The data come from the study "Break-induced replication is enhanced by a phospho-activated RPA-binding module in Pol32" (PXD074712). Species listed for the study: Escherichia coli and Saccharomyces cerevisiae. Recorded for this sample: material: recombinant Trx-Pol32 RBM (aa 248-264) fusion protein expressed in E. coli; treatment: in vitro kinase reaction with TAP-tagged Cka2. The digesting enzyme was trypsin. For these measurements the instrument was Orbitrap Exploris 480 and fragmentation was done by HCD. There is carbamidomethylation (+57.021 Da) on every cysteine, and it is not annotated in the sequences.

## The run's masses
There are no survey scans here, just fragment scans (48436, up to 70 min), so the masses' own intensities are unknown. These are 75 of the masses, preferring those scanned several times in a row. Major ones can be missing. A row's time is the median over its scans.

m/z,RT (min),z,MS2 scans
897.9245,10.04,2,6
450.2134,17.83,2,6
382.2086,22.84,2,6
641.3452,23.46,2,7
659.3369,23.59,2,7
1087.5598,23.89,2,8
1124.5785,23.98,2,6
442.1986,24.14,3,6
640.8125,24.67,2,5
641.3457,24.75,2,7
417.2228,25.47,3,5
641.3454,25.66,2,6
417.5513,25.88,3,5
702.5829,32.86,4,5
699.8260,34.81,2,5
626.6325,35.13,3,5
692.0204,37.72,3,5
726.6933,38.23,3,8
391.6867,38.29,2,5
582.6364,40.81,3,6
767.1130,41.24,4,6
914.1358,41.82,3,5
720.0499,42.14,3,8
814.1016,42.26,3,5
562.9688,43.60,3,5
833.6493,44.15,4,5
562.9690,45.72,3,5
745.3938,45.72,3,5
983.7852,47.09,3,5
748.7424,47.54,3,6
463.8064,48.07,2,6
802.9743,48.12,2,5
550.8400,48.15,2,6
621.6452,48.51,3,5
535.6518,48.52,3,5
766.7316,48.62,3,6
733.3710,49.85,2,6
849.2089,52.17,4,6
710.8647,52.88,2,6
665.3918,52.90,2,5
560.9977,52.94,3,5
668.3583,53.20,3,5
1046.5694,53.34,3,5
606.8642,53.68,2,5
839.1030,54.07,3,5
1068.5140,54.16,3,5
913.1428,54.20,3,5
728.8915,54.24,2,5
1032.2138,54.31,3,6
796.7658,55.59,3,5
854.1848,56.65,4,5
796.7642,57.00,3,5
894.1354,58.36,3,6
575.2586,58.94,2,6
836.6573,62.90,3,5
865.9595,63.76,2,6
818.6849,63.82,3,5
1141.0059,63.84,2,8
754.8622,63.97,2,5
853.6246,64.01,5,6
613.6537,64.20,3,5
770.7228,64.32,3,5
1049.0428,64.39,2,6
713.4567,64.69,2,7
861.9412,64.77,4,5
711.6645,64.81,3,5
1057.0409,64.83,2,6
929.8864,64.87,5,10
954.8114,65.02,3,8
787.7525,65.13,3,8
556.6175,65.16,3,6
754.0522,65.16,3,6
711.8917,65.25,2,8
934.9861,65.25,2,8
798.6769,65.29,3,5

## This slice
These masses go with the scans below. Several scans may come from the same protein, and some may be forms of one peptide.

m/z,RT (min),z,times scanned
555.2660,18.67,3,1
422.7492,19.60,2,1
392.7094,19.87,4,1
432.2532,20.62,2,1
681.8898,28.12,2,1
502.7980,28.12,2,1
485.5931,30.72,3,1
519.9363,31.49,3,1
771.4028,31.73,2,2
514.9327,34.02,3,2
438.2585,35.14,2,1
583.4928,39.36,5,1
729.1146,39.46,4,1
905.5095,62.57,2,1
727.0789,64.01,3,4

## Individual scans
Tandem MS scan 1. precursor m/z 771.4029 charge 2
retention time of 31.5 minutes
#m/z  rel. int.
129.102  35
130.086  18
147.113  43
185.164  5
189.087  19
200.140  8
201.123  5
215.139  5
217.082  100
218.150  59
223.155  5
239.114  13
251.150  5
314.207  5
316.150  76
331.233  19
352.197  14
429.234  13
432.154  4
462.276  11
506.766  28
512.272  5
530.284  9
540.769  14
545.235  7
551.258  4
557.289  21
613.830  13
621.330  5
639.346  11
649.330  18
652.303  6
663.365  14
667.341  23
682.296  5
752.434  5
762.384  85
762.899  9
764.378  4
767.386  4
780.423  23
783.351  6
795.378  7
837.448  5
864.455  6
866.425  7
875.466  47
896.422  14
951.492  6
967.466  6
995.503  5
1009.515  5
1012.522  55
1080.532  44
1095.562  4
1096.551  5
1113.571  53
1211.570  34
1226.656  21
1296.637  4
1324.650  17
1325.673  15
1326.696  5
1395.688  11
Ion assignments: y1 +K = 147.11 | y2 +A = 218.15 | y3 +L = 331.23 | y4 +M = 462.28 | y7 +GNE = 762.38 | y8 +I = 875.47 | y9 +H = 1012.52 | y9(2+) = 506.77 | y10 +T = 1113.57 | y10(2+) = 557.29 | y11 +L = 1226.66 | y11(2+) = 613.83 | y12(2+) +V = 663.37 | b2 +SE = 217.08 | b3 +V = 316.15 | b4 +L = 429.23 | b5 +T = 530.28 | b6 +H = 667.34 | b7 +I = 780.42 | b8 +G = 837.45 | b9 +N = 951.49 | b10 +E = 1080.53 | b10(2+) = 540.77 | b11 +M = 1211.57 | b12 +L = 1324.65 | b13 +A = 1395.69 | y1-H2O = 129.10 | y1-NH3 = 130.09 | y2-H2O = 200.14 | y2-NH3 = 201.12 | y3-NH3 = 314.21 | y9-NH3 = 995.50 | y10-H2O = 1095.56 | y10-NH3 = 1096.55 | b5-H2O = 512.27 | b6-H2O = 649.33 | a2 = 189.09 | a6 = 639.35 | a7 = 752.43 | internal LT = 215.14 | internal HI-CO = 223.16 | internal TH = 239.11 | internal HI = 251.15 | internal LTH = 352.20 | internal GNEM = 432.15
Candidates, best first:
1) SEVLTHIGNEMLAK: 99%

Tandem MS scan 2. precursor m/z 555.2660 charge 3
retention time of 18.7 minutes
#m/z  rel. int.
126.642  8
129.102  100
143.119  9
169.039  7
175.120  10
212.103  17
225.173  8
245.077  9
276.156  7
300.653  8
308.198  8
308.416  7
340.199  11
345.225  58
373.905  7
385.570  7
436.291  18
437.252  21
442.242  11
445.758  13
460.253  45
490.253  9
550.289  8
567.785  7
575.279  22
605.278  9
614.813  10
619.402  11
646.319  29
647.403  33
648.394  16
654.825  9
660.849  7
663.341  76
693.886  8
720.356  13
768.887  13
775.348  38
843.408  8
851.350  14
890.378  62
Ion assignments: y2 +EK = 276.16 | y4 +VD = 490.25 | y5 +D = 605.28 | y7 +DM = 851.35 | b2(2+) +KK = 129.10
Candidates, best first:
1) KKEEQGIDMDVDEK: 80%

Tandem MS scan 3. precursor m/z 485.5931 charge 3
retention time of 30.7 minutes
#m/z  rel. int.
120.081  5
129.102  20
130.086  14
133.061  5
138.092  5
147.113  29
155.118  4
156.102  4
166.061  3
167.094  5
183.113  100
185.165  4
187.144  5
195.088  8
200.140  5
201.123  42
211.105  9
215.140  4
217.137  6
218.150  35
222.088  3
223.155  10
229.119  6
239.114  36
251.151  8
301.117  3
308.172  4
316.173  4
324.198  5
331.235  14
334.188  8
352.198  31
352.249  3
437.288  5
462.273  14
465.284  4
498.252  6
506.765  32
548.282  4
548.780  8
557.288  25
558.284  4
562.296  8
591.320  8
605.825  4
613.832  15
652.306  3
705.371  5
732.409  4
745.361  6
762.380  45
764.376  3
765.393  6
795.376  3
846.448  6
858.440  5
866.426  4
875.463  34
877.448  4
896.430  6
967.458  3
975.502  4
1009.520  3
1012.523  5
Against scan 1, this peptide measures about 87.03 Da lighter. Recurring here: scan 1's y3, y4, y7, y8, y9, y9(2+), y10(2+) and y11(2+). Moved by the same mass: scan 1's b3 to 229.12 (b2 here).
Ion assignments: y1 +K = 147.11 | y2 +A = 218.15 | y3 +L = 331.24 | y4 +M = 462.27 | y5 +E = 591.32 | y6 +N = 705.37 | y7 +G = 762.38 | y8 +I = 875.46 | y9 +H = 1012.52 | y9(2+) = 506.77 | y10(2+) +T = 557.29 | y11(2+) +L = 613.83 | b2 +EV = 229.12 | y1-H2O = 129.10 | y1-NH3 = 130.09 | y2-H2O = 200.14 | y7-NH3 = 745.36 | y8-NH3 = 858.44 | y9-NH3(2+) = 498.25 | y10-H2O(2+) = 548.28 | y10-NH3(2+) = 548.78 | b2-H2O = 211.11 | b5-H2O = 562.30 | b7-H2O = 732.41 | b8-H2O = 846.45 | b9-H2O = 975.50 | a2 = 201.12 | internal LT-CO = 187.14 | internal LT = 215.14 | internal HI-CO = 223.16 | internal TH = 239.11 | internal HI = 251.15 | internal GNE = 301.12 | internal HIG = 308.17 | internal LTH-H2O = 334.19 | internal LTH = 352.20 | internal LTHI = 465.28
Candidates, best first:
1) EVLTHIGNEMLAK: 99%

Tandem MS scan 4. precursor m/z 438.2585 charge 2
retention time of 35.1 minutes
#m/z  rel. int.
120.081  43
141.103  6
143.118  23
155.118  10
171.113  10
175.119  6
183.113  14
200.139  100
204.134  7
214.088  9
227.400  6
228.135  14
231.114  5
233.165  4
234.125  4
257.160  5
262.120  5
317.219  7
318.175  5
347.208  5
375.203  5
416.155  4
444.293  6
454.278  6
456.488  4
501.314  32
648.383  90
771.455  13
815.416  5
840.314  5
Ion assignments: y1 +R = 175.12 | y4 +GIV = 444.29 | y5 +G = 501.31 | y6 +F = 648.38 | b2 +NI = 228.14 | b3 +F = 375.20 | y2-NH3 = 257.16 | a2 = 200.14 | a3 = 347.21 | internal GI-CO = 143.12 | internal GI = 171.11 | internal FGG = 262.12 | immonium F = 120.08
Candidates, best first:
1) NIFGGIVR: 95%

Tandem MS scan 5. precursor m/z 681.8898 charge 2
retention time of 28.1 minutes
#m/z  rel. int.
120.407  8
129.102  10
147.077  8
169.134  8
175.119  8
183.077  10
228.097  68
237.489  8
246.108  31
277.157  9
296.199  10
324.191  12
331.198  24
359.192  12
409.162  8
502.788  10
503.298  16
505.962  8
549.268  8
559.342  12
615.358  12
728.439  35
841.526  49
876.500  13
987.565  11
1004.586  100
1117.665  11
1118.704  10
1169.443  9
Ion assignments: y5 = 615.36 | y6 +L = 728.44 | y7 +L = 841.53 | y8 +Y = 1004.59 | y9 +I = 1117.67 | y9(2+) = 559.34 | b3 +SSA = 246.11 | b4 +I = 359.19 | y1-H2O = 129.10 | y8-NH3 = 987.57 | b3-H2O = 228.10 | a2 = 147.08 | a4 = 331.20 | internal IY = 277.16
Candidates, best first:
1) SSAIYLLRPTNK: 90%

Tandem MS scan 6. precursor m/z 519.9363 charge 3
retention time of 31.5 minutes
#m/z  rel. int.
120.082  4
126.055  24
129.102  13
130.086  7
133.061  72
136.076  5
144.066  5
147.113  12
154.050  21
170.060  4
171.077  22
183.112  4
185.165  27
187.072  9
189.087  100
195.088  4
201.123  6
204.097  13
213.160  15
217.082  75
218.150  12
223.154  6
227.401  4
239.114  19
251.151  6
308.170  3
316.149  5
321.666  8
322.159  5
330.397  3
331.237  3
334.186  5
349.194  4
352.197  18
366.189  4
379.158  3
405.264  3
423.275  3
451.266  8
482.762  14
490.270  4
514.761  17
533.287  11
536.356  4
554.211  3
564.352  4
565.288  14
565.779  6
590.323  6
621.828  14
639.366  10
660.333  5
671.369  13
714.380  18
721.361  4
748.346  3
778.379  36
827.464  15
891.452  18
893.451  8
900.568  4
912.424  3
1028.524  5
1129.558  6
Compared with scan 1, the neutral mass is about 16.00 Da heavier. Recurring here: that scan's b2, b3, y1, y2 and y3. Moved by the same mass, divided by the ion's charge: that scan's y7 to 778.38, y8 to 891.45, y9 to 1028.52, y9(2+) to 514.76, y10 to 1129.56.
Ion assignments: y1 +K = 147.11 | y2 +A = 218.15 | y3 +L = 331.24 | y6 +NEM[Oxidation] = 721.36 | y7 +G = 778.38 | y8 +I = 891.45 | y9 +H = 1028.52 | y9(2+) = 514.76 | y10 +T = 1129.56 | y10(2+) = 565.29 | y11(2+) +L = 621.83 | y12(2+) +V = 671.37 | b2 +SE = 217.08 | b3 +V = 316.15 | y1-H2O = 129.10 | y1-NH3 = 130.09 | y2-NH3 = 201.12 | y7-CH4SO = 714.38 | y8-CH4SO = 827.46 | y9-CH4SO(2+) = 482.76 | y10-CH4SO(2+) = 533.29 | y12-CH4SO(2+) = 639.37 | a2 = 189.09 | internal VL-CO = 185.17 | internal VL = 213.16 | internal HI-CO = 223.15 | internal TH = 239.11 | internal HI = 251.15 | internal HIG = 308.17 | internal LTH-H2O = 334.19 | internal LTH = 352.20 | internal VLTH = 451.27
Candidates, best first:
1) SEVLTHIGNEM[Oxidation]LAK: 99%

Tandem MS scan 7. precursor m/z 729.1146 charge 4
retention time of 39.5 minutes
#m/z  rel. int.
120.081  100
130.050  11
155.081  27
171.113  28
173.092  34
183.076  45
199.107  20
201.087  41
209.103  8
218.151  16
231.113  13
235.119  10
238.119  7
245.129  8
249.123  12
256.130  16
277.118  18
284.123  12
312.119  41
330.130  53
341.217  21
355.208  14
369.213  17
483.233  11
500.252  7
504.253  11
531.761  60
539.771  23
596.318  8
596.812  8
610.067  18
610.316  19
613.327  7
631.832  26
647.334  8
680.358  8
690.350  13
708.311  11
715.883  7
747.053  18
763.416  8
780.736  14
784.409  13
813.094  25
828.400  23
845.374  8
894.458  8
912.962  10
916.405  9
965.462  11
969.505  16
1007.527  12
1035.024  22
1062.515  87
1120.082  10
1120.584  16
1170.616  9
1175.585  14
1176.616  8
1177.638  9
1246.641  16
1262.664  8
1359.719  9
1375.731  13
Ion assignments: y2 +AK = 218.15 | y3 +H = 355.21 | y7 = 828.40 | y8 +H = 965.46 | y8(2+) = 483.23 | y9 +P = 1062.52 | y9(2+) = 531.76 | y11 +AI = 1246.64 | y12 +I = 1359.72 | y12(2+) = 680.36 | y13(2+) +A = 715.88 | y14(2+) +H = 784.41 | y16(2+) +EQ = 912.96 | y17(2+) +L = 969.51 | y18(2+) +M = 1035.02 | y18(3+) = 690.35 | y20(2+) +GI = 1120.08 | y20(3+) = 747.05 | y21(3+) +T = 780.74 | y22(3+) +P = 813.09 | b2 +EA = 201.09 | b3 +E = 330.13 | b2-H2O = 183.08 | b3-H2O = 312.12 | a2 = 173.09 | internal GI = 171.11 | internal PT = 199.11 | internal HA = 209.10 | internal PH = 235.12 | internal PTG-H2O = 238.12 | internal FP = 245.13 | internal EF-CO = 249.12 | internal PTG = 256.13 | internal EF = 277.12 | internal PTGI = 369.21 | internal PTGIM = 500.25 | internal PHCEAI = 708.31 | immonium F = 120.08 | y20(2+) M+1 = 1120.58
Candidates, best first:
1) EAEFPTGIMLEQHAIAIPHCEAIHAK: 99%

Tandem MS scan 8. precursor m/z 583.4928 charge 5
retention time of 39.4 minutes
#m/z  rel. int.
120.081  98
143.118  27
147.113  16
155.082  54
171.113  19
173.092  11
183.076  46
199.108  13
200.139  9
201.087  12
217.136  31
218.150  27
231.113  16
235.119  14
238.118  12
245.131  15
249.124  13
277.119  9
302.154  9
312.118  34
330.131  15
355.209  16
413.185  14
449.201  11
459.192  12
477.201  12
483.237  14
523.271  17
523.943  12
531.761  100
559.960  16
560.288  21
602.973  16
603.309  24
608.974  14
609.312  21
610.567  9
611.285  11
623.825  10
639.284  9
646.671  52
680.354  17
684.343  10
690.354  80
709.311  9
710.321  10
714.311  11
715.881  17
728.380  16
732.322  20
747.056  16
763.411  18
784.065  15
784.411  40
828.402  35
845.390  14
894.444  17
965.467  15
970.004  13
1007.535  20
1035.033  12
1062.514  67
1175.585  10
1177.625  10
The same neutral mass as scan 7, in a different charge state and at about the same time. The peaks in common include scan 7's y9, y9(2+), y12(2+), y13(2+), y14(2+), y18(2+), y18(3+) and y20(3+).
Ion assignments: y1 +K = 147.11 | y2 +A = 218.15 | y3 +H = 355.21 | y7 = 828.40 | y8 +H = 965.47 | y8(2+) = 483.24 | y9 +P = 1062.51 | y9(2+) = 531.76 | y10 +I = 1175.59 | y11(2+) +A = 623.83 | y12(2+) +I = 680.35 | y13(2+) +A = 715.88 | y14(2+) +H = 784.41 | y14(3+) = 523.27 | y16(3+) +EQ = 608.97 | y17(3+) +L = 646.67 | y18(2+) +M = 1035.03 | y18(3+) = 690.35 | y20(3+) +GI = 747.06 | b2 +EA = 201.09 | b3 +E = 330.13 | b4 +F = 477.20 | b7 +PTG = 732.32 | b8 +I = 845.39 | y2-H2O = 200.14 | b2-H2O = 183.08 | b3-H2O = 312.12 | b4-H2O = 459.19 | b7-H2O = 714.31 | a2 = 173.09 | a4 = 449.20 | internal GI-CO = 143.12 | internal GI = 171.11 | internal PT = 199.11 | internal FP-CO = 217.14 | internal PH = 235.12 | internal FP = 245.13 | internal EF-CO = 249.12 | internal EF = 277.12 | internal GIM = 302.15 | immonium F = 120.08 | y16(3+) M+1 = 609.31
Candidates, best first:
1) EAEFPTGIMLEQHAIAIPHCEAIHAK: 99%

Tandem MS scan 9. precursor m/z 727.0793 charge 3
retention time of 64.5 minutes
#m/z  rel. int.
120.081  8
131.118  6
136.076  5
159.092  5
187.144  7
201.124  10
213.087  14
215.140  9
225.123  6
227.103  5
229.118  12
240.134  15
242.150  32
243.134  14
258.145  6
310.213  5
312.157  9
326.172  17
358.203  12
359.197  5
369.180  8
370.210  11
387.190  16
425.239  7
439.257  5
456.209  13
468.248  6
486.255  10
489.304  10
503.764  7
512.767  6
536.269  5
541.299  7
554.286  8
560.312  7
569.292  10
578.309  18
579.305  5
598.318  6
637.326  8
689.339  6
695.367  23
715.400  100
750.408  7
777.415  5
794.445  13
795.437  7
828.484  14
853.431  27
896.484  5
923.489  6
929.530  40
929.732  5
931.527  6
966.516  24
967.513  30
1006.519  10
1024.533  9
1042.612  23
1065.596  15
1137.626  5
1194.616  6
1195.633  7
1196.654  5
Ion assignments: y4 = 489.30 | y6 +PE = 715.40 | y6(2+) = 358.20 | y7 +L = 828.48 | y8 +T = 929.53 | y9 +I = 1042.61 | b2 +LQ = 242.15 | b3 +Q = 370.21 | b6 +PDI = 695.37 | b7 +V = 794.45 | b8 +E = 923.49 | b9 +T = 1024.53 | b10 +L = 1137.63 | b2-NH3 = 225.12 | b7-NH3 = 777.42 | b9-H2O = 1006.52 | internal TL-CO = 187.14 | internal DI-CO = 201.12 | internal PD = 213.09 | internal TL = 215.14 | internal PE = 227.10 | internal DI = 229.12 | internal PDI = 326.17 | internal PDIV = 425.24 | internal PETQ = 456.21 | internal PDIVE = 554.29 | internal PETQL = 569.29
Candidates, best first:
1) LQQPDIVETLITLPETQLK: 99%

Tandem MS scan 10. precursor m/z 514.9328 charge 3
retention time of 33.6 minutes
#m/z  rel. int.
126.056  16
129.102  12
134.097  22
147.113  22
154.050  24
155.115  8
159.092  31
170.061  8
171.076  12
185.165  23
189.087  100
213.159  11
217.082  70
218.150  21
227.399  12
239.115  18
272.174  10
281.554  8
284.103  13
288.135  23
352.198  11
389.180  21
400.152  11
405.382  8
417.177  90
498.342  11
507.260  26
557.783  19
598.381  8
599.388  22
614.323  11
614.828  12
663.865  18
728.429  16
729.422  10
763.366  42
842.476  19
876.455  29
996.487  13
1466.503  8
Compared with scan 1, the neutral mass is about 0.99 Da heavier. The peaks in common include scan 1's b2, y1 and y2. Shifted by that mass, divided by the ion's charge: scan 1's y7 to 763.37, y8 to 876.46, y9(2+) to 507.26, y10(2+) to 557.78, y11(2+) to 614.32.
Ion assignments: y1 +K = 147.11 | y2 +A = 218.15 | y7 = 763.37 | y8 +I = 876.46 | y9(2+) +H = 507.26 | y10(2+) +T = 557.78 | y11(2+) +L = 614.32 | y12(2+) +V = 663.87 | b2 +SE = 217.08 | y1-H2O = 129.10 | y9-NH3 = 996.49 | a2 = 189.09 | internal VL-CO = 185.17 | internal VL = 213.16 | internal TH = 239.12 | internal LTH = 352.20 | y11(2+) M+1 = 614.83
Candidates, best first:
1) SEVLTHIGN[Deamidated]EMLAK: 90%

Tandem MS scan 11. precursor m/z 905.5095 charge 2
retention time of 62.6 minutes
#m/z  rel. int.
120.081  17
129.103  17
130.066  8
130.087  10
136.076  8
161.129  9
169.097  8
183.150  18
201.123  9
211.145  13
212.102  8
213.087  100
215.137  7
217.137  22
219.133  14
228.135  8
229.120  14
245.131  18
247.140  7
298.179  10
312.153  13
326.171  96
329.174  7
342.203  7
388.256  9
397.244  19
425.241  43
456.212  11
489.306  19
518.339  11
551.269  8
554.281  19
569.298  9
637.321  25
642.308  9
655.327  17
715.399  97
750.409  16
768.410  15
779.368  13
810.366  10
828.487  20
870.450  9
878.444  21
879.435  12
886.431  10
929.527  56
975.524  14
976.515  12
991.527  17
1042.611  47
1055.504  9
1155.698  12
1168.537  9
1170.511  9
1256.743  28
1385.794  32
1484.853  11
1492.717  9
Against scan 9, this peptide measures about 369.21 Da lighter. The peaks in common include that scan's y4, y6, y7, y8 and y9. Shifted by that mass: scan 9's b7 to 425.24 (b4 here), b8 to 554.28 (b5 here), b9 to 655.33 (b6 here), b10 to 768.41 (b7 here).
Ion assignments: y3 +QLK = 388.26 | y4 +T = 489.31 | y6 +PE = 715.40 | y7 +L = 828.49 | y8 +T = 929.53 | y9 +I = 1042.61 | y10 +L = 1155.70 | y11 +T = 1256.74 | y12 +E = 1385.79 | y13 +V = 1484.85 | b2 +PD = 213.09 | b3 +I = 326.17 | b4 +V = 425.24 | b5 +E = 554.28 | b6 +T = 655.33 | b7 +L = 768.41 | y1-H2O = 129.10 | y1-NH3 = 130.09 | b6-H2O = 637.32 | b7-H2O = 750.41 | a3 = 298.18 | a4 = 397.24 | internal LP-CO = 183.15 | internal DI-CO = 201.12 | internal LP = 211.15 | internal TL = 215.14 | internal DI = 229.12 | internal IVE = 342.20 | internal PETQ = 456.21
Candidates, best first:
1) PDIVETLITLPETQLK: 99%

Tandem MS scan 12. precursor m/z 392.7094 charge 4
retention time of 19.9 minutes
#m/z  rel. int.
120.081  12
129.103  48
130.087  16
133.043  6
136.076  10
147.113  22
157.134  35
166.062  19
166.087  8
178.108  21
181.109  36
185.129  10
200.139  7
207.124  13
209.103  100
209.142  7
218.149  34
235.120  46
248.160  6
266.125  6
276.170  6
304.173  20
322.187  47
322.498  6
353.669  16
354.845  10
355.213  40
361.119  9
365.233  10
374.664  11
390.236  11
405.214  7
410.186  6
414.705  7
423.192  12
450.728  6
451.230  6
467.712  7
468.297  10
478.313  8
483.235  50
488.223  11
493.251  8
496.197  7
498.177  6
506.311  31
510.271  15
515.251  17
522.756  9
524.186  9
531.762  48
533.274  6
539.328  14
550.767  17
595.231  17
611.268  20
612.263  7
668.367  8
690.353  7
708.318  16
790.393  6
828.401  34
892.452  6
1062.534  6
Against scan 8, the neutral mass is about 1345.62 Da lighter. The peaks in common include scan 8's y1, y2, y3, y7, y8(2+), y9 and y9(2+).
Ion assignments: y1 +K = 147.11 | y2 +A = 218.15 | y3 +H = 355.21 | y3(2+) = 178.11 | y4 +I = 468.30 | y5 +A = 539.33 | y6 +E = 668.37 | y7 +C = 828.40 | y7(2+) = 414.71 | y8(2+) +H = 483.24 | y8(3+) = 322.50 | y9 +P = 1062.53 | y9(2+) = 531.76 | y9(3+) = 354.85 | b2 +HA = 209.10 | b3 +I = 322.19 | b5 +AI = 506.31 | b8(2+) +PHC = 450.73 | b9(2+) +E = 515.25 | b10(2+) +A = 550.77 | b11(3+) +I = 405.21 | y1-H2O = 129.10 | y1-NH3 = 130.09 | y2-H2O = 200.14 | y9-H2O(2+) = 522.76 | b3-H2O = 304.17 | a2 = 181.11 | a5 = 478.31 | internal AI-CO = 157.13 | internal AI = 185.13 | internal PH-CO = 207.12 | internal PH = 235.12 | internal CEA = 361.12 | internal EAIH = 451.23 | internal HCEA = 498.18 | internal PHCEA = 595.23 | internal PHCEAI = 708.32 | immonium C(cam) = 133.04
Candidates, best first:
1) HAIAIPHCEAIHAK: 99%

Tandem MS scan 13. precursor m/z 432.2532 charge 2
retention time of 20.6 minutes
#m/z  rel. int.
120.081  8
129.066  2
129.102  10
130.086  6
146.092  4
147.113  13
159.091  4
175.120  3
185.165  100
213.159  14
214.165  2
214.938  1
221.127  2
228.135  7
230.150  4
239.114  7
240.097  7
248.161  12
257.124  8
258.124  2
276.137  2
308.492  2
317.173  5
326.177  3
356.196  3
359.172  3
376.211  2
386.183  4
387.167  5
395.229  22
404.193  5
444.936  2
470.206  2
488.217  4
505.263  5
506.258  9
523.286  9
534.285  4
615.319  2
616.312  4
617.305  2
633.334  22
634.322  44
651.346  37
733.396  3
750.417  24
Ion assignments: y1 +K = 147.11 | y2 +T = 248.16 | y3 +F = 395.23 | y4 +Q = 523.29 | y5 +Q = 651.35 | y5(2+) = 326.18 | y6 +V = 750.42 | b2 +LV = 213.16 | y1-H2O = 129.10 | y1-NH3 = 130.09 | y2-H2O = 230.15 | y4-NH3 = 506.26 | y5-H2O = 633.33 | y5-NH3 = 634.32 | y5-H2O(2+) = 317.17 | a2 = 185.17 | internal VQ = 228.14 | internal QQ = 257.12 | internal VQQ = 356.20 | internal QQF = 404.19 | immonium F = 120.08 | b2 M+1 = 214.17
Candidates, best first:
1) LVQQFTK: 99%

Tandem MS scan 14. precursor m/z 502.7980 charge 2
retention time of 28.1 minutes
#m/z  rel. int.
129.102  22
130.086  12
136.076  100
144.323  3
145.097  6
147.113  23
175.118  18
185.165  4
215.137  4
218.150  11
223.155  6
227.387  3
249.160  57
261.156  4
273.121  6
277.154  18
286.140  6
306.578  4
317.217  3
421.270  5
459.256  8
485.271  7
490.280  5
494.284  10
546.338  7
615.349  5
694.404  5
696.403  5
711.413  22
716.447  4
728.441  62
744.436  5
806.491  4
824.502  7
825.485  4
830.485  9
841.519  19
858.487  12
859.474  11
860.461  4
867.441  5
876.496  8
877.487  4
Against scan 5, the neutral mass is about 358.18 Da lighter. Shared peaks include that scan's y5, y6 and y7.
Ion assignments: y1 +K = 147.11 | y2 +N = 261.16 | y4 +PT = 459.26 | y5 +R = 615.35 | y6 +L = 728.44 | y7 +L = 841.52 | y7(2+) = 421.27 | b2 +YL = 277.15 | b4 +LR = 546.34 | b6 +PT = 744.44 | b7 +N = 858.49 | y1-H2O = 129.10 | y1-NH3 = 130.09 | y6-NH3 = 711.41 | y7-NH3 = 824.50 | a2 = 249.16 | a6 = 716.45 | a7 = 830.49 | precursor-NH3(2+) = 494.28 | immonium Y = 136.08
Candidates, best first:
1) YLLRPTNK: 99%

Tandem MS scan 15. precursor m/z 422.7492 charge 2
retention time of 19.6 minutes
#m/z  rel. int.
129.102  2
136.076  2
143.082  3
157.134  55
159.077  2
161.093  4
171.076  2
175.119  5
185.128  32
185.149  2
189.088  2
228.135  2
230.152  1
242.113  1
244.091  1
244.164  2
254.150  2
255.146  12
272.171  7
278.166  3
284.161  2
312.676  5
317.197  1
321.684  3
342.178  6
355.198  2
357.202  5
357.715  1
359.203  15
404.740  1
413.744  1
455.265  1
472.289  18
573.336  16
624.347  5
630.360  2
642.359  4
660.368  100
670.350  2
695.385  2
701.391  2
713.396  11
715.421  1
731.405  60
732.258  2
Ion assignments: y1 +R = 175.12 | y2 +P = 272.17 | y3 +S = 359.20 | y4 +L = 472.29 | y5 +T = 573.34 | y6 +S = 660.37 | y7 +A = 731.41 | b2 +IA = 185.13 | y2-NH3 = 255.15 | y3-NH3 = 342.18 | y4-NH3 = 455.27 | y4-NH3(2+) = 228.14 | y5-H2O(2+) = 278.17 | y6-H2O = 642.36 | y6-H2O(2+) = 321.68 | y7-H2O = 713.40 | y7-H2O(2+) = 357.20 | b3-H2O = 254.15 | b4-H2O = 355.20 | a2 = 157.13 | a3 = 244.16 | precursor-H2O(2+) = 413.74 | internal AS = 159.08 | internal ST-CO = 161.09 | internal ST-H2O = 171.08 | internal ST = 189.09
Candidates, best first:
1) IASTLSPR: 99%

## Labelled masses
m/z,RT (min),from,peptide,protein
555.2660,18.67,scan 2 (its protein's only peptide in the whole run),KKEEQGIDMDVDEK (uncertain),"YBL028C, if the peptide is right (rests on one peptide)"
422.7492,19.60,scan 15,IASTLSPR,nupC
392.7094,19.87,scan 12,HAIAIPHCEAIHAK,gatA
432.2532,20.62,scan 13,LVQQFTK,sucC
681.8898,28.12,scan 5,SSAIYLLRPTNK,gatA
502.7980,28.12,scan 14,YLLRPTNK,gatA
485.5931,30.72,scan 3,EVLTHIGNEMLAK,gatA
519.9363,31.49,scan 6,SEVLTHIGNEM[Oxidation]LAK,gatA
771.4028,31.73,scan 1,SEVLTHIGNEMLAK,gatA
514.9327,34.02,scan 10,SEVLTHIGN[Deamidated]EMLAK,gatA
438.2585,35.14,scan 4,NIFGGIVR,sucC (or a close relative)
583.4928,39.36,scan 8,EAEFPTGIMLEQHAIAIPHCEAIHAK,gatA
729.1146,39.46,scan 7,EAEFPTGIMLEQHAIAIPHCEAIHAK,gatA
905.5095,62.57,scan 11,PDIVETLITLPETQLK,gatA
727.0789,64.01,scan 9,LQQPDIVETLITLPETQLK,gatA

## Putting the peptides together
- Scans 1, 3, 5, 6, 7, 8, 9, 10, 11, 12 and 14: 8 peptides of PTS system galactitol-specific EIIA component (gatA, P69814). These scans cover residues 16-29, 44-81 and 120-138 of its 150 residues.
- Scans 4 and 13: 2 peptides of Succinate--CoA ligase [ADP-forming] subunit beta (sucC, P0A838). These scans cover residues 173-179 and 317-324 of its 388 residues. 1 of the peptides could also come from a close relative.